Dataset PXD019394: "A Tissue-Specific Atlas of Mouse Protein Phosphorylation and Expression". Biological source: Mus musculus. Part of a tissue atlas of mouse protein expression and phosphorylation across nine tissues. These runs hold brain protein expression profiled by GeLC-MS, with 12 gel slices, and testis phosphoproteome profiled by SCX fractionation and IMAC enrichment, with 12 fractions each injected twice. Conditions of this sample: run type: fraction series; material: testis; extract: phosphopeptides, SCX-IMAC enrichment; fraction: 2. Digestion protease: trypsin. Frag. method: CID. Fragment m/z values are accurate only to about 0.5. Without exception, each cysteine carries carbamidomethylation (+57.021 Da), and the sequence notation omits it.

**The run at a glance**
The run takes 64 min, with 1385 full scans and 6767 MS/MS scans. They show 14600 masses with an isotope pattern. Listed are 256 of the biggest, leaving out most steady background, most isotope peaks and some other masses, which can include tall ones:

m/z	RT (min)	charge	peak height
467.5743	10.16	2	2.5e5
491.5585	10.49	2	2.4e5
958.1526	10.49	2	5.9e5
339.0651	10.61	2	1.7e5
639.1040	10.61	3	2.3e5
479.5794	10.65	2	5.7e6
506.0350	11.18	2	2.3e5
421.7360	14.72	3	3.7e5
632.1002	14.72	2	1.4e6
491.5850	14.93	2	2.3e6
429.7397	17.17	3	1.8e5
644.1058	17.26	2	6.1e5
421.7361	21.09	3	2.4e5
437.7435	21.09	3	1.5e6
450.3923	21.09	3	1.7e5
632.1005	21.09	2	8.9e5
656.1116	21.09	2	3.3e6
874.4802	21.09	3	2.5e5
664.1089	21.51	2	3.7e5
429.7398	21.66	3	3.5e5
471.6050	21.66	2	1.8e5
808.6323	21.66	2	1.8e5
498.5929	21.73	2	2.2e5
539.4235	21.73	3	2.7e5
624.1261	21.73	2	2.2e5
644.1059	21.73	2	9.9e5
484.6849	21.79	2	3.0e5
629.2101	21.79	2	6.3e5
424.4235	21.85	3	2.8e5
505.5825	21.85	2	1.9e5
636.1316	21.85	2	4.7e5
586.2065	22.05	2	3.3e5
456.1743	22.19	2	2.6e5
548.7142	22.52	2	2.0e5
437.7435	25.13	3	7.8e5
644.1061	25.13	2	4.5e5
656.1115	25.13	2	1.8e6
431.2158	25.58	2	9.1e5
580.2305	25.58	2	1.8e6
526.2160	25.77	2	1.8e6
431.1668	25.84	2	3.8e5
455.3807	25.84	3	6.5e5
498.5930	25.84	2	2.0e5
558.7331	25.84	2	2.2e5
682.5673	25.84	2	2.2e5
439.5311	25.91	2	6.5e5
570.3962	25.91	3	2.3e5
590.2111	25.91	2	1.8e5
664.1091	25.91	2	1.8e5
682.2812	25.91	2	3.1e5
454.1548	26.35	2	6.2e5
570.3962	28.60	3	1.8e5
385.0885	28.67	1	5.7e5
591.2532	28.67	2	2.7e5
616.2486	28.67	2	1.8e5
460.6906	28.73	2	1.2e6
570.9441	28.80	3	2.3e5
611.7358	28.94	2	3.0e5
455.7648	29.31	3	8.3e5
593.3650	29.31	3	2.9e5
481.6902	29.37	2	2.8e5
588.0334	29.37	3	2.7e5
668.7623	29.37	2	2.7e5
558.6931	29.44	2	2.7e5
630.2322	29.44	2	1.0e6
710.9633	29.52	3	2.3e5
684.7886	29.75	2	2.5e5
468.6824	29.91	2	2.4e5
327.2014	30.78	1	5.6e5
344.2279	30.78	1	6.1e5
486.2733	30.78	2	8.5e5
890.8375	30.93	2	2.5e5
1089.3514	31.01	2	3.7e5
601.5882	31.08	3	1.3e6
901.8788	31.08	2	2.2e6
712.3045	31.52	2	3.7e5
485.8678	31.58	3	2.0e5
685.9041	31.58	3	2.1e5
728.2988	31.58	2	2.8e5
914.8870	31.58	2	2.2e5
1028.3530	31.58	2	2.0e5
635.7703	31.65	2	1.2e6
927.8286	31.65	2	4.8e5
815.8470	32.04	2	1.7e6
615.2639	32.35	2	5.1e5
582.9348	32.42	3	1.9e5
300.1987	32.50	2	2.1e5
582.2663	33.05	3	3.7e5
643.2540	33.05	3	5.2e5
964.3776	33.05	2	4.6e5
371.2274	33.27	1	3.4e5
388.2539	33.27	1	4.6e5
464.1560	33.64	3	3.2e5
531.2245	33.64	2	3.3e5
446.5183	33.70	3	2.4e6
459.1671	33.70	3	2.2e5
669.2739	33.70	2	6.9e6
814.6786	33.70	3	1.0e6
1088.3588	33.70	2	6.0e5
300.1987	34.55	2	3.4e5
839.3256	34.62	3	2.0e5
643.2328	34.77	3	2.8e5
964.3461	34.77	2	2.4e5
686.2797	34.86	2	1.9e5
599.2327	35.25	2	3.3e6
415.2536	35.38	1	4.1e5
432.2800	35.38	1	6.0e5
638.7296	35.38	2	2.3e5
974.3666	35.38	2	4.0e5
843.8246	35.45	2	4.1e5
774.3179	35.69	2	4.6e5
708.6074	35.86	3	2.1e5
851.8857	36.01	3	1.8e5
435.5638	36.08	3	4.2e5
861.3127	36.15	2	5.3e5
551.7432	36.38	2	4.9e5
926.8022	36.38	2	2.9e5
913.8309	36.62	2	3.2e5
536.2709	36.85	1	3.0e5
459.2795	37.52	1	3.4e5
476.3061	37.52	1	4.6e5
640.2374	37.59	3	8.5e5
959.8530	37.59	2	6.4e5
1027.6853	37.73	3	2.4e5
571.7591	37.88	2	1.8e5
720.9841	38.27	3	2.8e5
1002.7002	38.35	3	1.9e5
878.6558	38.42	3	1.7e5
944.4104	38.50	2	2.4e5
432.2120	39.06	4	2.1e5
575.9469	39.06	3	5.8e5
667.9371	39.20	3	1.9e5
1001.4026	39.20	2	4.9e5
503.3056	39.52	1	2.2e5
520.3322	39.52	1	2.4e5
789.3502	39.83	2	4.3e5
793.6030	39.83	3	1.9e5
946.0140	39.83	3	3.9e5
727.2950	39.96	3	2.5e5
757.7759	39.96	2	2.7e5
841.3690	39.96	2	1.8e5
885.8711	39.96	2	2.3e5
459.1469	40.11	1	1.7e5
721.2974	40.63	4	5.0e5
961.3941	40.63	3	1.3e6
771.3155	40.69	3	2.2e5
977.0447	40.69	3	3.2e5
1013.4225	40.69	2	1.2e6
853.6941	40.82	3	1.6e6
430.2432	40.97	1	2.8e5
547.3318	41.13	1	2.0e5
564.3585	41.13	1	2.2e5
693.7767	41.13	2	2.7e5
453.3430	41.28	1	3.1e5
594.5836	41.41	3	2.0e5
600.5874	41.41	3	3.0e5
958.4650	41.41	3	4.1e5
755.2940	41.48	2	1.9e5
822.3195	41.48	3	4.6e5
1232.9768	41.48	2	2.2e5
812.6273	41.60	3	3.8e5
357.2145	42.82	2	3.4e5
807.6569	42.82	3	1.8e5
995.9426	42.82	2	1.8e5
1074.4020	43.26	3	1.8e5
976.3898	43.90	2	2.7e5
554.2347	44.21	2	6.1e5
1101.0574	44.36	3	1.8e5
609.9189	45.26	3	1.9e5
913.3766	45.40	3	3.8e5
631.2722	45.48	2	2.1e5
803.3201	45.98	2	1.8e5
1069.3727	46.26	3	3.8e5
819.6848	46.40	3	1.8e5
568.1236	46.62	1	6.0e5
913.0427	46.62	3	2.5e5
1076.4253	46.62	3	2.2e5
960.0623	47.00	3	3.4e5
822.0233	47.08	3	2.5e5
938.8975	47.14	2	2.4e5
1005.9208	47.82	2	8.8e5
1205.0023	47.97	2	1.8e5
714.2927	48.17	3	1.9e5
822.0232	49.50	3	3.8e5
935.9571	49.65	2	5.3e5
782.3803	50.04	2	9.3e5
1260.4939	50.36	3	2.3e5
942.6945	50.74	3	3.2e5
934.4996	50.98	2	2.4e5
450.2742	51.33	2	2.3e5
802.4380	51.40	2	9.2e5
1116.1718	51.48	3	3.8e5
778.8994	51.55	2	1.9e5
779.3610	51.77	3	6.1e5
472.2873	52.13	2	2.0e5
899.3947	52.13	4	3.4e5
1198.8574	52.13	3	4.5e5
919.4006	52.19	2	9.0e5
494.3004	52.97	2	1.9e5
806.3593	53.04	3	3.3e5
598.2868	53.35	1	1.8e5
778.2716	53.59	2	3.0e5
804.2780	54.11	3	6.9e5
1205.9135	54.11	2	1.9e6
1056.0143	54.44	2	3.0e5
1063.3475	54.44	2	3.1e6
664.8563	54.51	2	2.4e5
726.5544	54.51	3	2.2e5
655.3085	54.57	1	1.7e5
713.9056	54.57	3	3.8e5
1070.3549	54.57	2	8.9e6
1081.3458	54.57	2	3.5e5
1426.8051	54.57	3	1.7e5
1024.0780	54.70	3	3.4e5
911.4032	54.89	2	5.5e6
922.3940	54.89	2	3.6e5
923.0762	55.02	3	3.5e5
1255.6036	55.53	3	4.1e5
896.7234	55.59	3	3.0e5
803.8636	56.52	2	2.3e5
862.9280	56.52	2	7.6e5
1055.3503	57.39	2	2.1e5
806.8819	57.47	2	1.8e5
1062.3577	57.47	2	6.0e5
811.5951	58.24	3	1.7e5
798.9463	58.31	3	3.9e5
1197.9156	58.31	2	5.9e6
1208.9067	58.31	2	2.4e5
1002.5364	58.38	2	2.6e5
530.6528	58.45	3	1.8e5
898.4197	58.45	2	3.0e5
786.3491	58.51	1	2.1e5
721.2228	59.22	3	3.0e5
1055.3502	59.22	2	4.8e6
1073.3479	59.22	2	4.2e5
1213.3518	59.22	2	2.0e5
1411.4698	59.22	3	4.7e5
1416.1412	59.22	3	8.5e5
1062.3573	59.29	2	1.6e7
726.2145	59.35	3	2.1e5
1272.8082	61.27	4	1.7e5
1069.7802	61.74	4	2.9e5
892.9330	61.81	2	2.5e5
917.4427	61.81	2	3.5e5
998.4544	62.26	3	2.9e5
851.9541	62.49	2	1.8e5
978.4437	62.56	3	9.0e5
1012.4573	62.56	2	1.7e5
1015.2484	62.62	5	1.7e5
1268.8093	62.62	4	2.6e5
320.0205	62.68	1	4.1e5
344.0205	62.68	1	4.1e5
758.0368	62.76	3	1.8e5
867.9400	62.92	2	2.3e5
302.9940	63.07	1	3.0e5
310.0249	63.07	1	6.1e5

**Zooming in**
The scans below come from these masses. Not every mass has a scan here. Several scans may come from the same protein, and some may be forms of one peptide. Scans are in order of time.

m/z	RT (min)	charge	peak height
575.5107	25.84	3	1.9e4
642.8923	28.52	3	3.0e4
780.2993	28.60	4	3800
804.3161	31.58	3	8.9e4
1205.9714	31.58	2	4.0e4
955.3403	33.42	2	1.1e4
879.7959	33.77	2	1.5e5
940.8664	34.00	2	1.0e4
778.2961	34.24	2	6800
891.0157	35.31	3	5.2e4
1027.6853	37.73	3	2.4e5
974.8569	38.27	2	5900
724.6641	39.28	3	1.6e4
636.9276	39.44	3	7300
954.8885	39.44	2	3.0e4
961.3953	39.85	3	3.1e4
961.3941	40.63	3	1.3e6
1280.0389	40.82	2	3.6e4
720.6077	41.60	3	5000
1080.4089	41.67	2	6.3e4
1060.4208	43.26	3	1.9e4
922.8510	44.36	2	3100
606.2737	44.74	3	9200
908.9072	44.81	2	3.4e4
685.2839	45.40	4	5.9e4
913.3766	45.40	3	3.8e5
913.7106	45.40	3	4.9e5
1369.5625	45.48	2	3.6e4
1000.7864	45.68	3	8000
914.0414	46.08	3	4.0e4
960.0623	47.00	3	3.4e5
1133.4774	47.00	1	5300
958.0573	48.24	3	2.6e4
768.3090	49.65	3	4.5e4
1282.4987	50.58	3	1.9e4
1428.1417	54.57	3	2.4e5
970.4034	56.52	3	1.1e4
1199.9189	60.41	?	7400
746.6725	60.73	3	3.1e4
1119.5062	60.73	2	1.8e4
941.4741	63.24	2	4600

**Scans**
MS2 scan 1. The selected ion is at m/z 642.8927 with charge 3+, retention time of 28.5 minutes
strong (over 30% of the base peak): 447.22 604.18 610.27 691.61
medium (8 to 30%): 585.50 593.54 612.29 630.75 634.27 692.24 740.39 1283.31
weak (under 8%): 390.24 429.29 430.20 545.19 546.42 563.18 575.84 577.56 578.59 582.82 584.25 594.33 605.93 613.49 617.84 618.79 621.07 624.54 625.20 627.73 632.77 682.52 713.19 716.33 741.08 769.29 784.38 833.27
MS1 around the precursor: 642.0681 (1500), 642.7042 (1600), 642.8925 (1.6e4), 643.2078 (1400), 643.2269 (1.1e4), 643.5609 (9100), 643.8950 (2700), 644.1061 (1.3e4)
Fragment ions:
- y3, 390.24
- y4-18, 429.29
- y4, 447.22
- y5, 546.42
- parent-98^3, 610.27
- b12^2 or b13-98^2, 691.61
- y12^2, 692.24
- y6, 713.19
- b7, 716.33
- b13^2, 740.39
- b14^2, 769.29
- b15-98^2, 784.38
- b15^2, 833.27
- b12-98, 1283.31
Plausible peptides:
- LADDEGDS[Phospho]DSES[Phospho]VGQSR (confidence 40%)
- LADDEGDSDS[Phospho]ES[Phospho]VGQSR (confidence 25%)
- LADDEGDS[Phospho]DS[Phospho]ESVGQSR (confidence 20%)
The site of the modification is ambiguous.
Protein: Tyrosine-protein kinase BAZ1B (Baz1b, Q9Z277)

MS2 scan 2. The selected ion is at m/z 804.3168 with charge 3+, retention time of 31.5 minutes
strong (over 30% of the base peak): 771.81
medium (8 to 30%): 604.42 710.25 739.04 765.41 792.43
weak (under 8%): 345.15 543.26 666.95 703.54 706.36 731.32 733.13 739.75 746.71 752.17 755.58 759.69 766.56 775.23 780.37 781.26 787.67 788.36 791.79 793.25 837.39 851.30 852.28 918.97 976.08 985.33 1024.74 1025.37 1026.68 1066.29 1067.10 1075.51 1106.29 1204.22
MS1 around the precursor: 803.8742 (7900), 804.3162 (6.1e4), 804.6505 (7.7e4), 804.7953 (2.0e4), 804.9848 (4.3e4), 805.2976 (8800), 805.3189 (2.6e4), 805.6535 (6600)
Fragment ions:
- y3, 345.15
- y5, 543.26
- y11^2, 604.42
- b12-98^2, 666.95
- y6, 710.25
- b13-98^2, 731.32
- y14-98^2, 739.04
- y13^2, 752.17
- parent-98^3, 771.81
- b13^2, 780.37
- y7, 781.26
- y14^2, 787.67
- b15^2, 851.30
- y8, 852.28
- b18-98^2, 985.33
- b10-98, 1106.29
- b10, 1204.22
Plausible peptides:
- SS[Phospho]PKEEVAS[Phospho]EPEEAAS[Phospho]PTTPK (confidence 70%)
- S[Phospho]SPKEEVAS[Phospho]EPEEAAS[Phospho]PTTPK (confidence 15%)
The site of the modification is ambiguous.
Protein: Nucleolar protein 56 (Nop56, Q9D6Z1)

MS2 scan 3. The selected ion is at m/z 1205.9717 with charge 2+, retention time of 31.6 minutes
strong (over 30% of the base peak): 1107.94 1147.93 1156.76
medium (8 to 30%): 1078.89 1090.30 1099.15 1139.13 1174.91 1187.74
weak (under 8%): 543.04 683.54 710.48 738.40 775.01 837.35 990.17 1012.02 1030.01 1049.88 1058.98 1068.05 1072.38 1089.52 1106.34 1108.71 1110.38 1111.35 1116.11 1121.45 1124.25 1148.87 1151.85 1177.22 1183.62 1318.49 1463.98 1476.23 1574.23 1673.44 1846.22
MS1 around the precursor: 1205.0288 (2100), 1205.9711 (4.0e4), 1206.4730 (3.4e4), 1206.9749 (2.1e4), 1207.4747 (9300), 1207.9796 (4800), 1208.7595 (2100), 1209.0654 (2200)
Fragment ions:
- y7-98, 683.54
- b6, 738.40
- b7, 837.35
- y19-98^2, 1030.01
- y19^2, 1078.89
- b10-98, 1106.34
- y10, 1110.38
- parent-98^2, 1156.76
- y12-18, 1318.49
Plausible peptides:
- SS[Phospho]PKEEVAS[Phospho]EPEEAAS[Phospho]PTTPK (confidence 45%)
- S[Phospho]SPKEEVAS[Phospho]EPEEAAS[Phospho]PTTPK (confidence 15%)
- SS[Phospho]PKEEVAS[Phospho]EPEEAASPTT[Phospho]PK (confidence 10%)
- SS[Phospho]PKEEVASEPEEAAS[Phospho]PTT[Phospho]PK (confidence 5%)
The site of the modification is ambiguous.
Protein: Nucleolar protein 56 (Nop56, Q9D6Z1), if the peptide is right

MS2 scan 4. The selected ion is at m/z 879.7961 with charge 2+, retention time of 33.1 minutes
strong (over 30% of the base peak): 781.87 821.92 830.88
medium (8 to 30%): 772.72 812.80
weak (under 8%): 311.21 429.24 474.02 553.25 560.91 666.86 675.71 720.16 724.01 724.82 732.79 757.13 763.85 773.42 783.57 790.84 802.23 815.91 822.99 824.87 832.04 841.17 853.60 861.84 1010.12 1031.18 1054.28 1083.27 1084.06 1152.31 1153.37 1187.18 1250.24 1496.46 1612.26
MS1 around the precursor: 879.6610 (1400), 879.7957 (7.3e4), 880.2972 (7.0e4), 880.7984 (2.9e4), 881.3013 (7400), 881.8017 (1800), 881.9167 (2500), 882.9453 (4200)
Fragment ions:
- b3, 474.02
- y5, 553.25
- y12-98^2, 675.71
- y12^2, 724.82
- parent-98^2, 830.88
Plausible peptides:
- FYYSSGS[Phospho]S[Phospho]S[Phospho]PTHAK (confidence 25%)
- FYYSS[Phospho]GSS[Phospho]S[Phospho]PTHAK (confidence 15%)
- FYYSS[Phospho]GS[Phospho]SS[Phospho]PTHAK (confidence 15%)
- FYYS[Phospho]SGSS[Phospho]S[Phospho]PTHAK (confidence 10%)
The site of the modification is ambiguous.
Protein: Claudin-11 (Cldn11, Q60771), if the peptide is right

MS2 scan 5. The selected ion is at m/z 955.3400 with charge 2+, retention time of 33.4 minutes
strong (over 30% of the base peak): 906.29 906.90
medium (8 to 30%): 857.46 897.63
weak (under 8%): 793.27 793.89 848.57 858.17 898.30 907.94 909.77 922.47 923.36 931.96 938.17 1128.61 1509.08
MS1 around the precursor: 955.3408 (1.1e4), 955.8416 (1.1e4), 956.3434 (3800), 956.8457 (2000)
Fragment ions: no ion series assigned
Plausible peptides: unassigned

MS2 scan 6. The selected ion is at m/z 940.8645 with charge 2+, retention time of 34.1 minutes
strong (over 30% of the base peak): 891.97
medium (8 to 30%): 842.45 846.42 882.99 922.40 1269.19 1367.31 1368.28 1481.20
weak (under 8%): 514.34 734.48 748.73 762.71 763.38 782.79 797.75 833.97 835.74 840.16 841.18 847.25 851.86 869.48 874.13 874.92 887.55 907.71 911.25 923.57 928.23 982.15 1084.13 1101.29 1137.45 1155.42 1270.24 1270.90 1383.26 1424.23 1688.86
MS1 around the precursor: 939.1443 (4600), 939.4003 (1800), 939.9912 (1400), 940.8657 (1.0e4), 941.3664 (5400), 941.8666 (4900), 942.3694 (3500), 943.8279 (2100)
Fragment ions:
- b5, 514.34
- y14-98^2, 748.73
- y14^2, 797.75
- y15^2, 841.18
- parent-98^2, 891.97
- y9, 1084.13
- y10, 1155.42
- y12-98, 1269.19
- y12, 1367.31
- y12 13C, 1368.28
- y13-98, 1383.26
- b14-98, 1424.23
- y13, 1481.20
Plausible peptides:
- AQSLNPDAS[Phospho]GSSCS[Phospho]LAR (confidence 20%)
- AQSLNPDAS[Phospho]GSS[Phospho]CSLAR (confidence 20%)
- AQSLNPDASGS[Phospho]SCS[Phospho]LAR (confidence 15%)
- AQSLNPDAS[Phospho]GS[Phospho]SCSLAR (confidence 15%)
The site of the modification is ambiguous.
Protein: Voltage-gated inwardly rectifying potassium channel KCNH2 (Kcnh2, O35219), if the peptide is right

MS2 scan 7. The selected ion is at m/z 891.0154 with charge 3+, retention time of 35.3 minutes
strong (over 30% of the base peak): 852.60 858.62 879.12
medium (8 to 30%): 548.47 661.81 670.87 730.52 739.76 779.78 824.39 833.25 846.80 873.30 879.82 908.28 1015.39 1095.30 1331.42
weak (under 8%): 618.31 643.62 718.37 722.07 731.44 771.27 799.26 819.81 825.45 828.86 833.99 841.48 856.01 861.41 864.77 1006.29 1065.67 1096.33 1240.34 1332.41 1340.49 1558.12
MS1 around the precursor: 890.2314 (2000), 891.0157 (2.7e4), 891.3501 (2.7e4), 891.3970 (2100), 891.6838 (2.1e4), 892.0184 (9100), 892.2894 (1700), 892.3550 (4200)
Fragment ions:
- y9^2, 548.47
- y11-18^2, 618.31
- y12-18^2, 661.81
- y12^2, 670.87
- y13-18^2, 718.37
- y6, 730.52
- y6 13C, 731.44
- b14-98^2, 739.76
- b14-18^2, 779.78
- y7-98, 799.26
- y15-18^2, 824.39
- y15^2, 833.25
- y16-98^2, 841.48
- parent-98^3, 858.62
- b16-18^2 or y7-18, 879.12
- b8-98, 908.28
- b8, 1006.29
- y9, 1095.30
- y9 13C, 1096.33
- b11, 1331.42
- b11 13C, 1332.41
- y12, 1340.49
Plausible peptides:
- SRS[Phospho]LS[Phospho]NSNPDISGTPTS[Phospho]PDDEVR (confidence 10%)
- S[Phospho]RSLS[Phospho]NSNPDISGTPTS[Phospho]PDDEVR (confidence 10%)
- S[Phospho]RS[Phospho]LSNSNPDISGTPTS[Phospho]PDDEVR (confidence 10%)
- SRSLS[Phospho]NS[Phospho]NPDISGTPTS[Phospho]PDDEVR (confidence 5%)
The site of the modification is ambiguous.
Protein: Dedicator of cytokinesis protein 7 (Dock7, Q8R1A4), if the peptide is right

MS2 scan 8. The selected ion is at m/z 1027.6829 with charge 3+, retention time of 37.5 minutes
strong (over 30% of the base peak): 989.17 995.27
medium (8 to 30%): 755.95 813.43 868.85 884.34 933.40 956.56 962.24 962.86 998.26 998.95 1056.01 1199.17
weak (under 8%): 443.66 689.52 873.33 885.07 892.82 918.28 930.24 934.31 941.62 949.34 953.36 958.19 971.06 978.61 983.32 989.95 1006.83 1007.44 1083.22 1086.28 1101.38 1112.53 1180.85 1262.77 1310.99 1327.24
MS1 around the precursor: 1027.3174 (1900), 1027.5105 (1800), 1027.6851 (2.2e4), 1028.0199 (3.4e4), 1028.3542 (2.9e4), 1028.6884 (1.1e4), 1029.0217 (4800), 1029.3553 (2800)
Fragment ions:
- y7-98^2, 443.66
- y11^2, 755.95
- y12^2, 813.43
- b9-98, 873.33
- y14-98^2, 892.82
- y14^2, 941.62
- y15-98^2, 949.34
- b9, 971.06
- y15-18^2, 989.17
- parent-98^3, 995.27
- y15^2, 998.26
- y16-98^2, 1006.83
- y16^2, 1056.01
- b10, 1086.28
- b11-98, 1101.38
- y17^2, 1112.53
- b11, 1199.17
- y20^2, 1310.99
- b12, 1327.24
Plausible peptides:
- SGSNDDS[Phospho]DIDIQEDDES[Phospho]DS[Phospho]ELEDRR (confidence 40%)
- S[Phospho]GSNDDSDIDIQEDDES[Phospho]DS[Phospho]ELEDRR (confidence 25%)
- SGS[Phospho]NDDSDIDIQEDDES[Phospho]DS[Phospho]ELEDRR (confidence 20%)
The site of the modification is ambiguous.
Protein: Clusterin-associated protein 1 (Cluap1, Q8R3P7)

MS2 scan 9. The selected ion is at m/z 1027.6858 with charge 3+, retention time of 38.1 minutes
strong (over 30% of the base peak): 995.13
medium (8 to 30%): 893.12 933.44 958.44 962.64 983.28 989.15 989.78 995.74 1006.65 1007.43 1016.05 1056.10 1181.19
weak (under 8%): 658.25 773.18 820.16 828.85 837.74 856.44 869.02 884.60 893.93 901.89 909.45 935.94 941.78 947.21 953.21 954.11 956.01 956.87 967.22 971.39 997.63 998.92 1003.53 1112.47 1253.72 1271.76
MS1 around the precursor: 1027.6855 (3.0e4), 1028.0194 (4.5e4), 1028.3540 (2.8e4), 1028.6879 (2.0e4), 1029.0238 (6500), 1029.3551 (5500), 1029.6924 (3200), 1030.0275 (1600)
Fragment ions:
- y13^2, 837.74
- y14-18^2, 893.12
- y14^2, 901.89
- y15-98^2, 909.45
- y15^2, 958.44
- b17-18^2 or b17-17^2, 983.28
- parent-98^3, 995.13
- y16^2, 1016.05
Plausible peptides:
- S[Phospho]GS[Phospho]NDDSDIDIQEDDESDS[Phospho]ELEDRR (confidence 15%)
- S[Phospho]GS[Phospho]NDDSDIDIQEDDES[Phospho]DSELEDRR (confidence 15%)
- S[Phospho]GSNDDS[Phospho]DIDIQEDDESDS[Phospho]ELEDRR (confidence 15%)
- S[Phospho]GSNDDS[Phospho]DIDIQEDDES[Phospho]DSELEDRR (confidence 15%)
The site of the modification is ambiguous.
Protein: Clusterin-associated protein 1 (Cluap1, Q8R3P7), if the peptide is right

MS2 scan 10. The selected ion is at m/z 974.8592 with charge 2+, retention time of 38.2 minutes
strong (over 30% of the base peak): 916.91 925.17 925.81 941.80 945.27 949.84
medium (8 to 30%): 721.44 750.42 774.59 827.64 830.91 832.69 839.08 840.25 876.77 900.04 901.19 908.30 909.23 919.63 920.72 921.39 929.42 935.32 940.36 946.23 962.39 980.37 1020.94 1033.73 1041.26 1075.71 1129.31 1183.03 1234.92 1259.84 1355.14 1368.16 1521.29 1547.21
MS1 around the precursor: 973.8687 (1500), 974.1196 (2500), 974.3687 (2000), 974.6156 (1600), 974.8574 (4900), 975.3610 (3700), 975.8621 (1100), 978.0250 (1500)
Fragment ions: no ion series assigned
Plausible peptides: no reliable match

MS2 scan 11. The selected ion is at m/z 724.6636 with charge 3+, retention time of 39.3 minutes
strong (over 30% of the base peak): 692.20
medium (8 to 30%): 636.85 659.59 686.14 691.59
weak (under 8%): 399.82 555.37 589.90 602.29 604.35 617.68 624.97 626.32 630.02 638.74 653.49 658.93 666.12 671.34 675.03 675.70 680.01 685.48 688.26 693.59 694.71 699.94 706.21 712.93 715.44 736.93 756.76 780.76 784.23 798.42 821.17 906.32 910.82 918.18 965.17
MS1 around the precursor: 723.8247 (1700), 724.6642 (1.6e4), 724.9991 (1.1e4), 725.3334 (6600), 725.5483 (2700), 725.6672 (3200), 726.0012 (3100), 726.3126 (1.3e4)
Fragment ions: no ion series assigned
Plausible peptides: not identified

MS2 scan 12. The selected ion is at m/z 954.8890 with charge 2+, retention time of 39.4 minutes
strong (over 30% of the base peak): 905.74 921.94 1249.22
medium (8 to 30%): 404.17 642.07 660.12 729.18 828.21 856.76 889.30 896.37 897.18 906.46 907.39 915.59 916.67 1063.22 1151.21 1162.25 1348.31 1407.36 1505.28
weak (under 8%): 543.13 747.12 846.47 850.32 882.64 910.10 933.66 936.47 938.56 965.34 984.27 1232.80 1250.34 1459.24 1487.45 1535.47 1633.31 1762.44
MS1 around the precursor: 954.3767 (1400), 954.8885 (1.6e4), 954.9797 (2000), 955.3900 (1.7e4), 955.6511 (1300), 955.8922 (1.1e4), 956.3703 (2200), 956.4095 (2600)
Fragment ions:
- y3, 404.17
- b5-18, 543.13
- b6-18, 642.07
- b6, 660.12
- y6 or b7-18, 729.18
- b7, 747.12
- b8-18, 828.21
- y7, 896.37
- parent-98^2, 905.74
- y8-98, 965.34
- y8, 1063.22
- y10-98, 1151.21
- y9, 1162.25
- y10, 1249.22
- y11, 1348.31
- b13-98, 1407.36
- b13-18, 1487.45
- b13, 1505.28
- b14-98, 1535.47
- b14, 1633.31
- b15, 1762.44
Plausible peptides:
- SCLAEVSVS[Phospho]S[Phospho]PEVQEK (confidence 99%)
Protein: Homeobox protein Hox-D10 (Hoxd10, P28359)

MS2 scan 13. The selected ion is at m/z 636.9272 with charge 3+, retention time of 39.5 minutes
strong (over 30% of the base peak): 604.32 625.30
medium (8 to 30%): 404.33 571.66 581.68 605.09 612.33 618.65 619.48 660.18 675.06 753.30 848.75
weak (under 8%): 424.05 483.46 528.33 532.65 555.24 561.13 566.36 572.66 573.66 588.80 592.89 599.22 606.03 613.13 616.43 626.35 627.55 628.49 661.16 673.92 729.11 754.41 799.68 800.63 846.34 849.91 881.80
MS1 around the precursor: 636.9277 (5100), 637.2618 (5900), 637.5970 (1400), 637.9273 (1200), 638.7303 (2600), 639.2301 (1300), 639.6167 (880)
Fragment ions:
- y3, 404.33
- b5, 561.13
- y9^2 or b10-18^2, 581.68
- parent-98^3, 604.32
- y10^2, 625.30
- b6, 660.18
- b6 13C, 661.16
- y11^2, 675.06
- b13^2, 753.30
- b8, 846.34
Plausible peptides:
- SCLAEVSVS[Phospho]S[Phospho]PEVQEK (confidence 80%)
- SCLAEVS[Phospho]VSS[Phospho]PEVQEK (confidence 5%)
The site of the modification is ambiguous.
Protein: Homeobox protein Hox-D10 (Hoxd10, P28359)

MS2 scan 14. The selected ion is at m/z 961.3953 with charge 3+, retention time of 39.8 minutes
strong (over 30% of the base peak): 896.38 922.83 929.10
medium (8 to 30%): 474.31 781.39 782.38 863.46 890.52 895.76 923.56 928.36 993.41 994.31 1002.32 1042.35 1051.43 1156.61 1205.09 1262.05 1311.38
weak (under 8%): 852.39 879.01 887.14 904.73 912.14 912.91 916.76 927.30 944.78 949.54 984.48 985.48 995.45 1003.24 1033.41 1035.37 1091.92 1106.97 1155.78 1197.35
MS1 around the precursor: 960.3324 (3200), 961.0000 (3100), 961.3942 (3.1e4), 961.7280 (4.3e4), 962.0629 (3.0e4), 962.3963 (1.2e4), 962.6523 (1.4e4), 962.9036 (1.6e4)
Fragment ions: no ion series assigned
Plausible peptides: unidentified

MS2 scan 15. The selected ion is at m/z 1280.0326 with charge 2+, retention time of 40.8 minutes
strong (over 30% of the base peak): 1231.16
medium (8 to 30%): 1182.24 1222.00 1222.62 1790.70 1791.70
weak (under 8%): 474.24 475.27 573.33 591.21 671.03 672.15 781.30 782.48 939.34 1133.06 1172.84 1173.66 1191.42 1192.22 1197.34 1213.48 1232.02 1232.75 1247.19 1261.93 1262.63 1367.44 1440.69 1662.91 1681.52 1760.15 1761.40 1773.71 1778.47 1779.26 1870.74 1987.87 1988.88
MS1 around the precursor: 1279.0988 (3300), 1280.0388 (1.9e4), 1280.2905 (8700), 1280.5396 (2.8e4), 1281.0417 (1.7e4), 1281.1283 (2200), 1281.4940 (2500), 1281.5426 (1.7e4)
Fragment ions:
- b5-98, 591.21
- b5-18, 671.03
- y7, 781.30
- y7 13C, 782.48
- y9, 939.34
- y12, 1197.34
- parent-98^2, 1231.16
- b17-17, 1761.40
- b17, 1778.47
- b20-98, 1987.87
- b20-98 13C, 1988.88
Plausible peptides:
- SRS[Phospho]PT[Phospho]PPS[Phospho]AAGLGSNSAPPIPDSR (confidence 30%)
- S[Phospho]RS[Phospho]PTPPS[Phospho]AAGLGSNSAPPIPDSR (confidence 20%)
- S[Phospho]RS[Phospho]PT[Phospho]PPSAAGLGSNSAPPIPDSR (confidence 15%)
- S[Phospho]RSPT[Phospho]PPS[Phospho]AAGLGSNSAPPIPDSR (confidence 10%)
The site of the modification is ambiguous.
Protein: Calcium homeostasis endoplasmic reticulum protein (Cherp, Q8CGZ0), if the peptide is right

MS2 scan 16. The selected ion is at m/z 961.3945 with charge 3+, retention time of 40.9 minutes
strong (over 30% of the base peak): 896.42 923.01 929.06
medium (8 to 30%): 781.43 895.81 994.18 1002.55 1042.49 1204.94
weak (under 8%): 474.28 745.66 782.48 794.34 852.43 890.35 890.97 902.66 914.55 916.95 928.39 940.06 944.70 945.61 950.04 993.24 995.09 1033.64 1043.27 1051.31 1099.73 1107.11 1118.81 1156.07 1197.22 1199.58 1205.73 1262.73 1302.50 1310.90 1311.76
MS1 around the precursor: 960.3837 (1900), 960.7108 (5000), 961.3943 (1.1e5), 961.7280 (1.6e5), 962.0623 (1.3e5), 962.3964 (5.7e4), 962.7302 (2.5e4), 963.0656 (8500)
Fragment ions:
- y4, 474.28
- y7, 781.43
- y7 13C, 782.48
- b14-98^2, 794.34
- y8, 852.43
- y19^2, 896.42
- b17-98^2, 923.01
- parent-98^3, 929.06
- b7-98, 994.18
- b7-98 13C, 995.09
- b19-98^2, 1002.55
- b19-18^2, 1042.49
- b22-98^2, 1156.07
- b22^2 or b23-98^2, 1204.94
Plausible peptides:
- S[Phospho]RS[Phospho]RS[Phospho]PT[Phospho]PPSAAGLGSNSAPPIPDSR (confidence 20%)
- S[Phospho]RSRS[Phospho]PT[Phospho]PPSAAGLGSNS[Phospho]APPIPDSR (confidence 5%)
The site of the modification is ambiguous.
Protein: Calcium homeostasis endoplasmic reticulum protein (Cherp, Q8CGZ0), if the peptide is right

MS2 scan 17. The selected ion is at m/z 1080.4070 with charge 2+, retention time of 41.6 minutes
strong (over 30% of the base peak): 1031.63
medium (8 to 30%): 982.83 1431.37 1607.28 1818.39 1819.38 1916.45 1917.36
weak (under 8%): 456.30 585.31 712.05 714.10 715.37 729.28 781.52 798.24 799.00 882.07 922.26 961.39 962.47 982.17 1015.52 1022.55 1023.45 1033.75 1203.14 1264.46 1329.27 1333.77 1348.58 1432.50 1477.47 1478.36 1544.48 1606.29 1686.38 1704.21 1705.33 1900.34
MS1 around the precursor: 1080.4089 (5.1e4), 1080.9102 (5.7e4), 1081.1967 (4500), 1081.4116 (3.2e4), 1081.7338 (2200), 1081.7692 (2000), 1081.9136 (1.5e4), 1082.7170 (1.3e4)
Fragment ions:
- y4, 456.30
- y5, 585.31
- y6, 714.10
- b7, 729.28
- b8-98, 798.24
- y15-98^2, 882.07
- b9-98, 961.39
- parent-98^2, 1031.63
- y10, 1264.46
- b12-98, 1348.58
- y11, 1431.37
- y11 13C, 1432.50
- b13-98, 1477.47
- b13-98 13C, 1478.36
- y12, 1544.48
- b14-18, 1686.38
- b16-98, 1818.39
- b16-98 13C, 1819.38
- b16, 1916.45
- b16 13C, 1917.36
Plausible peptides:
- GLEDSNIS[Phospho]YGS[Phospho]YEEPDPK (confidence 85%)
- GLEDSNIS[Phospho]YGSY[Phospho]EEPDPK (confidence 10%)
The site of the modification is ambiguous.
Protein: Transcription initiation factor TFIID subunit 1 (Taf1, Q80UV9)

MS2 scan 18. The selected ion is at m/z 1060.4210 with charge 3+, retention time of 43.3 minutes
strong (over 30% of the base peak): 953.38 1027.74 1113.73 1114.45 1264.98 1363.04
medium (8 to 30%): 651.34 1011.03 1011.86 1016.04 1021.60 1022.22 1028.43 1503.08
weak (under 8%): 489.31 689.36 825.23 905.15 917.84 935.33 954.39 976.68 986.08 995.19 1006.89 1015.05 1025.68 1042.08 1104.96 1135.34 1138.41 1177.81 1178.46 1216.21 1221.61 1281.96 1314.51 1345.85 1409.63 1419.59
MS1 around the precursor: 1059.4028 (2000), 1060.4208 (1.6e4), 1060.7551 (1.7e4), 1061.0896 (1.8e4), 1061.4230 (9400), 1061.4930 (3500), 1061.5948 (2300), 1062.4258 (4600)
Fragment ions:
- y4, 489.31
- b6, 651.34
- y6, 689.36
- b8, 825.23
- b9-18, 935.33
- b9, 953.38
- b9 13C, 954.39
- y17^2, 1022.22
- parent-98^3, 1027.74
- y19-18^2, 1104.96
- y19^2, 1113.73
- y20^2, 1177.81
- y22-98^2, 1216.21
- y21^2, 1221.61
- y22^2, 1264.98
- y24^2, 1363.04
- y25^2, 1419.59
- b27^2, 1503.08
Plausible peptides:
- LVELPVSSQPSAEDS[Phospho]DTEDDS[Phospho]EAEQGER (confidence 30%)
- LVELPVSSQPS[Phospho]AEDSDTEDDS[Phospho]EAEQGER (confidence 15%)
- LVELPVSSQPSAEDSDT[Phospho]EDDS[Phospho]EAEQGER (confidence 15%)
- LVELPVSSQPS[Phospho]AEDS[Phospho]DTEDDSEAEQGER (confidence 10%)
The site of the modification is ambiguous.
Protein: E3 ubiquitin-protein ligase HERC2 (Herc2, Q4U2R1), if the peptide is right

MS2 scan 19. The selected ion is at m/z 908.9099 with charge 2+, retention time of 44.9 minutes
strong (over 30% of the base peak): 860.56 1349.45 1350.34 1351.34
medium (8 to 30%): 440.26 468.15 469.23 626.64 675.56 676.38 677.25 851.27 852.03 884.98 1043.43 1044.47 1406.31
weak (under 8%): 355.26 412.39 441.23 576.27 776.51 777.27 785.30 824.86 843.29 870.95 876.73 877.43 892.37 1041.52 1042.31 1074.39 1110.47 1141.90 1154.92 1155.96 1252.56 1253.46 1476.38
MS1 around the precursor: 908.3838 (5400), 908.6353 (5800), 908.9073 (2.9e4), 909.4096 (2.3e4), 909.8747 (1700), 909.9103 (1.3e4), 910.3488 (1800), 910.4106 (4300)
Fragment ions:
- b3, 355.26
- a4, 440.26
- b4, 468.15
- y11^2 or y12-98^2, 626.64
- y12^2, 675.56
- y6, 676.38
- y6 13C, 677.25
- b7, 776.51
- y7, 843.29
- y9, 1041.52
- b10-98, 1043.43
- y11, 1252.56
- y11 13C, 1253.46
- y12, 1349.45
Plausible peptides:
- APWIPPNPTS[Phospho]PPAS[Phospho]PK (confidence 95%)
Protein: Protein moonraker (Kiaa0753, Q6A000)

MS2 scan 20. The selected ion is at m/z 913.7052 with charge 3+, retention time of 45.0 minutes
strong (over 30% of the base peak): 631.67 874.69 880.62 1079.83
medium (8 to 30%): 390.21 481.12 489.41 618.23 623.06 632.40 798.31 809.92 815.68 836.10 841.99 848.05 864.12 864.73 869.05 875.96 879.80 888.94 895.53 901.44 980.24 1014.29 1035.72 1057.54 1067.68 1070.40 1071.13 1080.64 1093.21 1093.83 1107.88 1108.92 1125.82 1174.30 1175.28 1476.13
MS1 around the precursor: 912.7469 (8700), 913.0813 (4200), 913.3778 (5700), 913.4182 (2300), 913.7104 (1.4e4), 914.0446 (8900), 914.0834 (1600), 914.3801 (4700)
Fragment ions:
- y3, 390.21
- y4, 489.41
- y5, 618.23
- y10^2, 631.67
- b9, 798.31
- parent-98^3, 880.62
- y18^2, 1093.83
- b20^2, 1125.82
- b21^2, 1175.28
Plausible peptides:
- LAALALASSEN[Deamidated]S[Phospho]ST[Phospho]PEECEEVNEK (confidence 45%)
- LAALALASSENS[Phospho]ST[Phospho]PEECEEVNEK picked at isotope +1 (confidence 5%)
- LAALALASSENS[Phospho]S[Phospho]TPEECEEVNEK picked at isotope +1 (confidence 5%)
Protein: Nucleolar protein 56 (Nop56, Q9D6Z1), if the peptide is right

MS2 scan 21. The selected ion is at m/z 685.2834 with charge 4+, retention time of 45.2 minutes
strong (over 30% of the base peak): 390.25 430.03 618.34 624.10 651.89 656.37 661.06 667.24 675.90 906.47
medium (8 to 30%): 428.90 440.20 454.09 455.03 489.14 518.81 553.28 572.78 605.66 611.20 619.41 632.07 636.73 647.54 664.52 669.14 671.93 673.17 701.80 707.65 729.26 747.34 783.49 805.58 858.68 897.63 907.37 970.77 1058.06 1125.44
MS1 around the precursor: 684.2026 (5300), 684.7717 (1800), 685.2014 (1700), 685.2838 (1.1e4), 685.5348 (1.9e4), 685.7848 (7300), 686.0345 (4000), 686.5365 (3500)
Fragment ions:
- y3, 390.25
- b5, 440.20
- y4, 489.14
- y8^2, 518.81
- b6, 553.28
- y5, 618.34
- y5 13C, 619.41
- parent-98^4, 661.06
- y6-18, 729.26
- y6, 747.34
- y17^2, 1058.06
- b20^2, 1125.44
Plausible peptides:
- LAALALAS[Phospho]SENSST[Phospho]PEECEEVNEK (confidence 15%)
- LAALALASSENSS[Phospho]T[Phospho]PEECEEVNEK (confidence 15%)
- LAALALASSENS[Phospho]ST[Phospho]PEECEEVNEK (confidence 15%)
- LAALALASS[Phospho]ENSST[Phospho]PEECEEVNEK (confidence 15%)
The site of the modification is ambiguous.
Protein: Nucleolar protein 56 (Nop56, Q9D6Z1), if the peptide is right

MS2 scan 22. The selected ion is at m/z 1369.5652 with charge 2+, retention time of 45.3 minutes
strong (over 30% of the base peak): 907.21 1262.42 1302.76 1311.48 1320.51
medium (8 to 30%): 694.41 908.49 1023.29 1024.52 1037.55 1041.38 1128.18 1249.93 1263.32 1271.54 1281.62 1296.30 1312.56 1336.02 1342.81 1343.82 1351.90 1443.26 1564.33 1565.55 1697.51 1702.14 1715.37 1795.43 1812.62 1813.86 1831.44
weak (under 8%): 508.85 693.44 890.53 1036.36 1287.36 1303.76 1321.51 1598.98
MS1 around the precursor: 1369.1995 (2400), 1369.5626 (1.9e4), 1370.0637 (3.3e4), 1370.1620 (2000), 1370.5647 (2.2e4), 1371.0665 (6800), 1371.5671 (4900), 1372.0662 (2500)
Fragment ions:
- b8-18, 693.44
- y7, 907.21
- b11-18, 1023.29
- b11-17, 1024.52
- y8, 1036.36
- b11, 1041.38
- y10, 1262.42
- y10 13C, 1263.32
- parent-98^2, 1320.51
- y11, 1443.26
- y13, 1697.51
- b17, 1831.44
Plausible peptides:
- LAALALASSENSS[Phospho]T[Phospho]PEECEEVNEK (confidence 35%)
- LAALALASSENS[Phospho]ST[Phospho]PEECEEVNEK (confidence 25%)
- LAALALASSENS[Phospho]S[Phospho]TPEECEEVNEK (confidence 10%)
- LAALALASS[Phospho]ENSST[Phospho]PEECEEVNEK (confidence 5%)
The site of the modification is ambiguous.
Protein: Nucleolar protein 56 (Nop56, Q9D6Z1), if the peptide is right

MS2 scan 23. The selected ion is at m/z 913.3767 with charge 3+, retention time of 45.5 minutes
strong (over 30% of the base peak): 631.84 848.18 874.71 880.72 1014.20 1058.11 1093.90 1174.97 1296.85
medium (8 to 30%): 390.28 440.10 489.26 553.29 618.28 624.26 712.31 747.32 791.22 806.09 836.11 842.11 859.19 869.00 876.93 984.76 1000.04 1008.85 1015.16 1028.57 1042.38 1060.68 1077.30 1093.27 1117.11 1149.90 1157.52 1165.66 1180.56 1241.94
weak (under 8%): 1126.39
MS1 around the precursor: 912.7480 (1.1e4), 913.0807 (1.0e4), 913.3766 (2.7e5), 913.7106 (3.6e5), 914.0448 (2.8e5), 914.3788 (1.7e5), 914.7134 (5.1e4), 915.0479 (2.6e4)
Fragment ions:
- y3, 390.28
- b5, 440.10
- y4, 489.26
- b6, 553.29
- y5, 618.28
- b7, 624.26
- y10^2, 631.84
- y6, 747.32
- y12^2, 806.09
- parent-98^3, 880.72
- y17-98^2, 1008.85
- y16^2, 1014.20
- y17^2, 1058.11
- y18^2, 1093.27
- b21-98^2, 1126.39
- y19^2, 1149.90
- b21^2, 1174.97
- y21^2, 1241.94
- b23^2, 1296.85
Plausible peptides:
- LAALALASSENSS[Phospho]T[Phospho]PEECEEVNEK (confidence 20%)
- LAALALASS[Phospho]ENSST[Phospho]PEECEEVNEK (confidence 20%)
- LAALALASSENS[Phospho]ST[Phospho]PEECEEVNEK (confidence 20%)
- LAALALASS[Phospho]ENSS[Phospho]TPEECEEVNEK (confidence 10%)
The site of the modification is ambiguous.
Protein: Nucleolar protein 56 (Nop56, Q9D6Z1), if the peptide is right

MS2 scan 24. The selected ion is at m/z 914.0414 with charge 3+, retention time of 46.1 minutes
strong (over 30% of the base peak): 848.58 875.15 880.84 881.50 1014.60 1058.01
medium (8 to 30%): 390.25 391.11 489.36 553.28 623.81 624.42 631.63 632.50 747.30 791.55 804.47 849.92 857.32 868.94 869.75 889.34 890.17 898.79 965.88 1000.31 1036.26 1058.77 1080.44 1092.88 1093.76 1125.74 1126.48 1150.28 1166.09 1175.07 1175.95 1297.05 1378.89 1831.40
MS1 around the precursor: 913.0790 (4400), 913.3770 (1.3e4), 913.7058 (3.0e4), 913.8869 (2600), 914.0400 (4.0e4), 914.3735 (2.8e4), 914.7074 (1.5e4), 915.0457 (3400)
Fragment ions:
- y3, 390.25
- y4, 489.36
- b6, 553.28
- b7, 624.42
- y10^2, 631.63
- y6, 747.30
- parent-98^3, 880.84
- y7-18, 889.34
- y7-17, 890.17
- y16-98^2, 965.88
- y16^2, 1014.60
- y8, 1036.26
- y17^2, 1058.01
- y18^2, 1093.76
- b20^2, 1125.74
- y19^2, 1150.28
- b21^2, 1175.95
- b23^2, 1297.05
Plausible peptides:
- LAALALASS[Phospho]EN[Deamidated]S[Phospho]STPEECEEVNEK picked at isotope +1 (confidence 35%)
- LAALALASSENS[Phospho]ST[Phospho]PEECEEVNEK picked at isotope +2 (confidence 20%)
- LAALALASSENSS[Phospho]T[Phospho]PEECEEVNEK picked at isotope +2 (confidence 10%)
- LAALALASSENS[Phospho]S[Phospho]TPEECEEVNEK picked at isotope +2 (confidence 10%)
Protein: Nucleolar protein 56 (Nop56, Q9D6Z1), if the peptide is right

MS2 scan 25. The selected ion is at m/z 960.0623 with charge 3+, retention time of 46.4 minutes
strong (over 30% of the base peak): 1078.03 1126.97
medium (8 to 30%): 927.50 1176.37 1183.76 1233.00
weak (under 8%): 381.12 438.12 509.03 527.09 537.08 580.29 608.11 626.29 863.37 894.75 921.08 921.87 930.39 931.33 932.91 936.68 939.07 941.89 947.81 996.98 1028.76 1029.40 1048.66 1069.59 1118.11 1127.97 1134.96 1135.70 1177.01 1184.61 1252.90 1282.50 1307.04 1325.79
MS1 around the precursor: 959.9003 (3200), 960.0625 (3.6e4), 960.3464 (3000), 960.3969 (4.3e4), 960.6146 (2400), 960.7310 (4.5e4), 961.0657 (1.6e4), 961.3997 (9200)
Fragment ions:
- b6, 527.09
- b7, 626.29
- parent-98^3, 927.50
- y15^2, 932.91
- y17-98^2, 947.81
- y17^2, 996.98
- y18-98^2, 1029.40
- y19-98^2 or y18^2, 1078.03
- y19^2, 1126.97
- y20^2, 1176.37
- y21-98^2, 1183.76
- y21^2, 1233.00
Plausible peptides:
- VGASVLVPYGAES[Phospho]SEES[Phospho]DEES[Phospho]KGLAK (confidence 25%)
- VGASVLVPYGAES[Phospho]S[Phospho]EESDEES[Phospho]KGLAK (confidence 25%)
- VGASVLVPYGAESS[Phospho]EES[Phospho]DEES[Phospho]KGLAK (confidence 25%)
- VGASVLVPYGAES[Phospho]S[Phospho]EES[Phospho]DEESKGLAK (confidence 15%)
The site of the modification is ambiguous.
Protein: Ubiquitin carboxyl-terminal hydrolase 42 (Usp42, B2RQC2)

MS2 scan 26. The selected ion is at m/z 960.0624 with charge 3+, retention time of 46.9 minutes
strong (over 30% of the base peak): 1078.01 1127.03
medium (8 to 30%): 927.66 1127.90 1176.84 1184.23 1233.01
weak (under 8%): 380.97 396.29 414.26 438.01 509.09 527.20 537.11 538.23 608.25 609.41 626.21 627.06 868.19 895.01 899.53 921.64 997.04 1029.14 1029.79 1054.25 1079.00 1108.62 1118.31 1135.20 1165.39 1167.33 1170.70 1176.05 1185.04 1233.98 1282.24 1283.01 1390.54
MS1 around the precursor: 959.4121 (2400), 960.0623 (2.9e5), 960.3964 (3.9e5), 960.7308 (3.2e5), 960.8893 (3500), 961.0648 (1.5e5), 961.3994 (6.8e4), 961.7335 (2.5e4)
Fragment ions:
- b5, 414.26
- b6, 527.20
- b7-18, 608.25
- b7-18 13C, 609.41
- b7, 626.21
- b7 13C, 627.06
- parent-98^3, 927.66
- y17^2, 997.04
- y19-98^2 or y18^2, 1078.01
- y19^2, 1127.03
- y20-18^2, 1167.33
- y20^2, 1176.84
- y21-98^2, 1184.23
- y21^2, 1233.01
- y22^2, 1283.01
Plausible peptides:
- VGASVLVPYGAES[Phospho]SEES[Phospho]DEES[Phospho]KGLAK (confidence 25%)
- VGASVLVPYGAES[Phospho]S[Phospho]EESDEES[Phospho]KGLAK (confidence 20%)
- VGASVLVPYGAESS[Phospho]EES[Phospho]DEES[Phospho]KGLAK (confidence 20%)
- VGASVLVPYGAES[Phospho]S[Phospho]EES[Phospho]DEESKGLAK (confidence 15%)
The site of the modification is ambiguous.
Protein: Ubiquitin carboxyl-terminal hydrolase 42 (Usp42, B2RQC2)

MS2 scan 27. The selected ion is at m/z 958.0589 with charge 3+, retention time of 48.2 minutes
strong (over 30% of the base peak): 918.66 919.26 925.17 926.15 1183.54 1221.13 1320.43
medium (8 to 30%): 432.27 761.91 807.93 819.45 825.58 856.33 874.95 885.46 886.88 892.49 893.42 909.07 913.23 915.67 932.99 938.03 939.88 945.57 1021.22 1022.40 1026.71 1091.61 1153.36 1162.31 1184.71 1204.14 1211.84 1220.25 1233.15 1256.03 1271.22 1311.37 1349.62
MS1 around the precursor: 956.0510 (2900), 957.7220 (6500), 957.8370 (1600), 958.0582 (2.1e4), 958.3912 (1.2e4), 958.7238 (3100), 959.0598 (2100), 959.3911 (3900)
Fragment ions:
- y4, 432.27
- y14^2, 761.91
- b8, 819.45
- y8, 856.33
- parent-98^3, 925.17
- b10, 1021.22
- b10 13C, 1022.40
- y19^2, 1026.71
- y20^2, 1091.61
- b24^2, 1256.03
- y12, 1320.43
- b13, 1349.62
Plausible peptides:
- SLGNNGFEMATVQDSSS[Phospho]PLS[Phospho]DAAAEGR picked at isotope +1 (confidence 35%)
- SLGNNGFEMATVQDS[Phospho]SSPLS[Phospho]DAAAEGR picked at isotope +1 (confidence 30%)
- SLGNNGFEMATVQDSS[Phospho]SPLS[Phospho]DAAAEGR picked at isotope +1 (confidence 10%)
- SLGNNGFEMATVQDS[Phospho]SS[Phospho]PLSDAAAEGR picked at isotope +1 (confidence 5%)
The site of the modification is ambiguous.
Protein: Break repair meiotic recombinase recruitment factor 1 (Brme1, Q6DIA7)

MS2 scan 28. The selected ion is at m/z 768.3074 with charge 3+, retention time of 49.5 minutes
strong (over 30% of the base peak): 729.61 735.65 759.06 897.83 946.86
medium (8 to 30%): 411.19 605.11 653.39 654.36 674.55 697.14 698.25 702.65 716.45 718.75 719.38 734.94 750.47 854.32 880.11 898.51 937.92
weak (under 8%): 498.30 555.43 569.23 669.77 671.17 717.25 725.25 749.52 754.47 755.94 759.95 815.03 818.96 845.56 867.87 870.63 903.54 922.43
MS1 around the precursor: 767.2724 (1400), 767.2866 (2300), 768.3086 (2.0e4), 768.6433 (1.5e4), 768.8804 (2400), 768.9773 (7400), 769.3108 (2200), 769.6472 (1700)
Fragment ions:
- y3, 411.19
- y4, 498.30
- y5, 569.23
- b12-98^2, 605.11
- b14-98^2, 718.75
- parent-98^3, 735.65
- b15-98^2, 754.47
- b14-18^2, 759.06
- b16-98^2, 818.96
- b17-98^2, 854.32
- b16^2, 867.87
- b18-98^2, 897.83
- y8, 898.51
- b17^2, 903.54
- b18-18^2, 937.92
- b18^2, 946.86
Plausible peptides:
- S[Phospho]SKAS[Phospho]LGSLEGEVEAEASS[Phospho]PK (confidence 20%)
- S[Phospho]S[Phospho]KASLGSLEGEVEAEASS[Phospho]PK (confidence 15%)
- SS[Phospho]KAS[Phospho]LGSLEGEVEAEASS[Phospho]PK (confidence 15%)
- S[Phospho]SKASLGS[Phospho]LEGEVEAEASS[Phospho]PK (confidence 10%)
The site of the modification is ambiguous.
Protein: AHNAK nucleoprotein (Ahnak, E9Q616), if the peptide is right

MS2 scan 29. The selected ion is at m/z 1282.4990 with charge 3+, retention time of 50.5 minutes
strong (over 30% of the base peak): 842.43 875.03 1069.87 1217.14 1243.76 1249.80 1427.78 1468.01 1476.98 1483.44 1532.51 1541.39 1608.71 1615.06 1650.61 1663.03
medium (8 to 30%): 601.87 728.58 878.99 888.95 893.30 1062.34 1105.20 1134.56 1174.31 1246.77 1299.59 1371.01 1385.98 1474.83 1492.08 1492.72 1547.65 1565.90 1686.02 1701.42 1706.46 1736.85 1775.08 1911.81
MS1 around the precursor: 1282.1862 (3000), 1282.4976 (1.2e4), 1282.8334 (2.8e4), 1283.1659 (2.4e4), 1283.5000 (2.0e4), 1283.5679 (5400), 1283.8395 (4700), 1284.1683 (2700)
Fragment ions:
- y16^2, 878.99
- b8, 893.30
- y10, 1062.34
- b10, 1105.20
- parent-98^3, 1249.80
- y23^2, 1371.01
- y25^2, 1476.98
- y26-98^2, 1492.72
- y26^2, 1541.39
- y27^2, 1615.06
- y28^2, 1650.61
- y29^2, 1686.02
- b30-98^2, 1701.42
- b29^2, 1706.46
Plausible peptides:
- ETDEAAFEPDYNES[Phospho]DS[Phospho]ESNVS[Phospho]VKEEEAVASISK (confidence 10%)
- ETDEAAFEPDYNES[Phospho]DS[Phospho]ESNVSVKEEEAVAS[Phospho]ISK (confidence 10%)
- ETDEAAFEPDYNES[Phospho]DS[Phospho]ESNVSVKEEEAVASIS[Phospho]K (confidence 10%)
- ETDEAAFEPDYNES[Phospho]DS[Phospho]ES[Phospho]NVSVKEEEAVASISK (confidence 5%)
The site of the modification is ambiguous.
Protein: E3 ubiquitin-protein ligase RBBP6 (Rbbp6, P97868), if the peptide is right

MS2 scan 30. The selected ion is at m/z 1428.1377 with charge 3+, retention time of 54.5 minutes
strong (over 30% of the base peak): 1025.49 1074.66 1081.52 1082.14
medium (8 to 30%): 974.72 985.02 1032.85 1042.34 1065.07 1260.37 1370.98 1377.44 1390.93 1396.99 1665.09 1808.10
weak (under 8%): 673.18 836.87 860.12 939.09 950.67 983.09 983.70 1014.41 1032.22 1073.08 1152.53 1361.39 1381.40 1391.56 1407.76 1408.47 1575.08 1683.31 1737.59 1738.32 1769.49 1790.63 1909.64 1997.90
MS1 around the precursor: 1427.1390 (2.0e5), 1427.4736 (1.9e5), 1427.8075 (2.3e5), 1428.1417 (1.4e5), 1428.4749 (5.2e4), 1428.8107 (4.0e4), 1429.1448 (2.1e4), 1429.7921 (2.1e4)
Fragment ions: no ion series assigned
Plausible peptides: no reliable match

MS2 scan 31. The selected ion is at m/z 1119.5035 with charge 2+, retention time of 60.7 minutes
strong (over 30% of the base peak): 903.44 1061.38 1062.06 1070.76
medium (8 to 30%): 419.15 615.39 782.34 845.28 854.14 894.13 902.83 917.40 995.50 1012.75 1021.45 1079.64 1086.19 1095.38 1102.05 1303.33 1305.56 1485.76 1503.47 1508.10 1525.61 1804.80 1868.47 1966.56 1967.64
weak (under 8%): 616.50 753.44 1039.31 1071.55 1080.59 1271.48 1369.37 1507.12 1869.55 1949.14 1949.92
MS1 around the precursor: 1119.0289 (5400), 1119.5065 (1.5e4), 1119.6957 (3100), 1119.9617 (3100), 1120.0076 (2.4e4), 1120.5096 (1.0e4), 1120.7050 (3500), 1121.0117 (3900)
Fragment ions:
- y3, 419.15
- y5, 615.39
- y5 13C, 616.50
- y6, 782.34
- y15-18^2, 845.28
- y16-98^2 or y15^2, 854.14
- y16^2, 902.83
- b10-18, 917.40
- y19^2, 995.50
- b12-98, 1061.38
- parent-98^2, 1070.76
- y9, 1079.64
- y9 13C, 1080.59
- b14-98, 1271.48
- y11, 1303.33
- b14, 1369.37
- y13, 1503.47
- b16-98, 1525.61
- y16, 1804.80
- b19, 1966.56
- b19 13C, 1967.64
Plausible peptides:
- TFGGAPGFSLGS[Phospho]PLSS[Phospho]PVFPR (confidence 90%)
- TFGGAPGFSLGSPLS[Phospho]S[Phospho]PVFPR (confidence 5%)
The site of the modification is ambiguous.
Protein: Desmin (Des, P31001)

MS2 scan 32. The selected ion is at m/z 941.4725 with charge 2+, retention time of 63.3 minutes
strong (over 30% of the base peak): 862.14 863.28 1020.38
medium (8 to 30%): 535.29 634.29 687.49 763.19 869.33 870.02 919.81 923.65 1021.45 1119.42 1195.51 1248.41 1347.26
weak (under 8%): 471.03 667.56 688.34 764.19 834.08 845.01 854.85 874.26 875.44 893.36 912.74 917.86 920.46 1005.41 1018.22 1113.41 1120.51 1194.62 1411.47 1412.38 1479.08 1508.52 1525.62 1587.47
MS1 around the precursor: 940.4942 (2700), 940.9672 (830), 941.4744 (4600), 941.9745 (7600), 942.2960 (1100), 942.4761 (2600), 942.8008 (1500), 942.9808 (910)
Fragment ions:
- b4, 471.03
- y4, 535.29
- b5, 634.29
- b6, 763.19
- b6 13C, 764.19
- b7, 862.14
- b7 13C, 863.28
- y14^2, 869.33
- y8, 1020.38
- y8 13C, 1021.45
- y9, 1119.42
- y9 13C, 1120.51
- y10, 1248.41
- y11, 1411.47
- y12-17, 1508.52
- y12, 1525.62
Plausible peptides:
- [Carbamyl]-TLVNYEVPQFLDCLK (confidence 90%)
Protein: Piwi-like protein 1 (Piwil1, Q9JMB7)

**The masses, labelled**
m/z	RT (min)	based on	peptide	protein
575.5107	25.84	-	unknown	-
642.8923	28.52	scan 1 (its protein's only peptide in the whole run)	LADDEGDS[Phospho]DSES[Phospho]VGQSR (site uncertain)	Baz1b (rests on one peptide)
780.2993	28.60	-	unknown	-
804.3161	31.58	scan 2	SS[Phospho]PKEEVAS[Phospho]EPEEAAS[Phospho]PTTPK (site uncertain)	Nop56
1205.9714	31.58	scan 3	SS[Phospho]PKEEVAS[Phospho]EPEEAAS[Phospho]PTTPK (only a guess)	Nop56, if the peptide is right
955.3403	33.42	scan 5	unknown	-
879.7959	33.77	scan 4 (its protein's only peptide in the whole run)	FYYSSGS[Phospho]S[Phospho]S[Phospho]PTHAK (only a guess)	Cldn11, if the peptide is right (rests on one peptide)
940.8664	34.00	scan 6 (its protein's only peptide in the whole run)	AQSLNPDAS[Phospho]GSSCS[Phospho]LAR (only a guess)	Kcnh2, if the peptide is right (rests on one peptide)
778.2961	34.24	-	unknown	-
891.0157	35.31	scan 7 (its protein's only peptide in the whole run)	SRS[Phospho]LS[Phospho]NSNPDISGTPTS[Phospho]PDDEVR (only a guess)	Dock7, if the peptide is right (rests on one peptide)
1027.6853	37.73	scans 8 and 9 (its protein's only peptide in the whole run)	SGSNDDS[Phospho]DIDIQEDDES[Phospho]DS[Phospho]ELEDRR (site uncertain)	Cluap1 (rests on one peptide)
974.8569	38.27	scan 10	unknown	-
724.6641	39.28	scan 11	unknown	-
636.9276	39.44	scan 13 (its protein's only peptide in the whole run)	SCLAEVSVS[Phospho]S[Phospho]PEVQEK (site uncertain)	Hoxd10 (rests on one peptide)
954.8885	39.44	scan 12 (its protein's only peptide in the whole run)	SCLAEVSVS[Phospho]S[Phospho]PEVQEK	Hoxd10 (rests on one peptide)
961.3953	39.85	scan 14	unknown	-
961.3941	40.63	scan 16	S[Phospho]RS[Phospho]RS[Phospho]PT[Phospho]PPSAAGLGSNSAPPIPDSR (only a guess)	Cherp, if the peptide is right
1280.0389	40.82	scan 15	SRS[Phospho]PT[Phospho]PPS[Phospho]AAGLGSNSAPPIPDSR (only a guess)	Cherp, if the peptide is right
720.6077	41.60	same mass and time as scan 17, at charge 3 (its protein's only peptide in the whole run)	GLEDSNIS[Phospho]YGS[Phospho]YEEPDPK (site uncertain)	Taf1 (rests on one peptide)
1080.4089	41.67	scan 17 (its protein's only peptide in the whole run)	GLEDSNIS[Phospho]YGS[Phospho]YEEPDPK (site uncertain)	Taf1 (rests on one peptide)
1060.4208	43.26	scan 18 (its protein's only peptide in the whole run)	LVELPVSSQPSAEDS[Phospho]DTEDDS[Phospho]EAEQGER (only a guess)	Herc2, if the peptide is right (rests on one peptide)
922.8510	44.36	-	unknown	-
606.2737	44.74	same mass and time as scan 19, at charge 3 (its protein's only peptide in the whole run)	APWIPPNPTS[Phospho]PPAS[Phospho]PK	Kiaa0753 (rests on one peptide)
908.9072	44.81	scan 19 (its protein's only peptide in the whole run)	APWIPPNPTS[Phospho]PPAS[Phospho]PK	Kiaa0753 (rests on one peptide)
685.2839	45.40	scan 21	LAALALAS[Phospho]SENSST[Phospho]PEECEEVNEK (only a guess)	Nop56, if the peptide is right
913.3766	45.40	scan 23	LAALALASSENSS[Phospho]T[Phospho]PEECEEVNEK (only a guess)	Nop56, if the peptide is right
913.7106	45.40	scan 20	LAALALASSEN[Deamidated]S[Phospho]ST[Phospho]PEECEEVNEK (only a guess)	Nop56, if the peptide is right
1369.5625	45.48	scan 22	LAALALASSENSS[Phospho]T[Phospho]PEECEEVNEK (only a guess)	Nop56, if the peptide is right
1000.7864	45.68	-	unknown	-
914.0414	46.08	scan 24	LAALALASS[Phospho]EN[Deamidated]S[Phospho]STPEECEEVNEK picked at isotope +1 (only a guess)	Nop56, if the peptide is right
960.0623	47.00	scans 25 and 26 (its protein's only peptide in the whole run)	VGASVLVPYGAES[Phospho]SEES[Phospho]DEES[Phospho]KGLAK (site uncertain)	Usp42 (rests on one peptide)
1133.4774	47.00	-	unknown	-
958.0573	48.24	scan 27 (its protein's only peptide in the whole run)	SLGNNGFEMATVQDSSS[Phospho]PLS[Phospho]DAAAEGR picked at isotope +1 (site uncertain)	Brme1 (rests on one peptide)
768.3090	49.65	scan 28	S[Phospho]SKAS[Phospho]LGSLEGEVEAEASS[Phospho]PK (only a guess)	Ahnak, if the peptide is right
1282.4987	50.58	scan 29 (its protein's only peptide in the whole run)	ETDEAAFEPDYNES[Phospho]DS[Phospho]ESNVS[Phospho]VKEEEAVASISK (only a guess)	Rbbp6, if the peptide is right (rests on one peptide)
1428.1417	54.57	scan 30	unknown	-
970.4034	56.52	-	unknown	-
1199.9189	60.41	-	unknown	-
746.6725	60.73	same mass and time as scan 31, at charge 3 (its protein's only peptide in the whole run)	TFGGAPGFSLGS[Phospho]PLSS[Phospho]PVFPR (site uncertain)	Des (rests on one peptide)
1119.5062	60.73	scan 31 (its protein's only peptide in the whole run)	TFGGAPGFSLGS[Phospho]PLSS[Phospho]PVFPR (site uncertain)	Des (rests on one peptide)
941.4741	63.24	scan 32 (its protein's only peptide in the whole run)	[Carbamyl]-TLVNYEVPQFLDCLK	Piwil1 (rests on one peptide)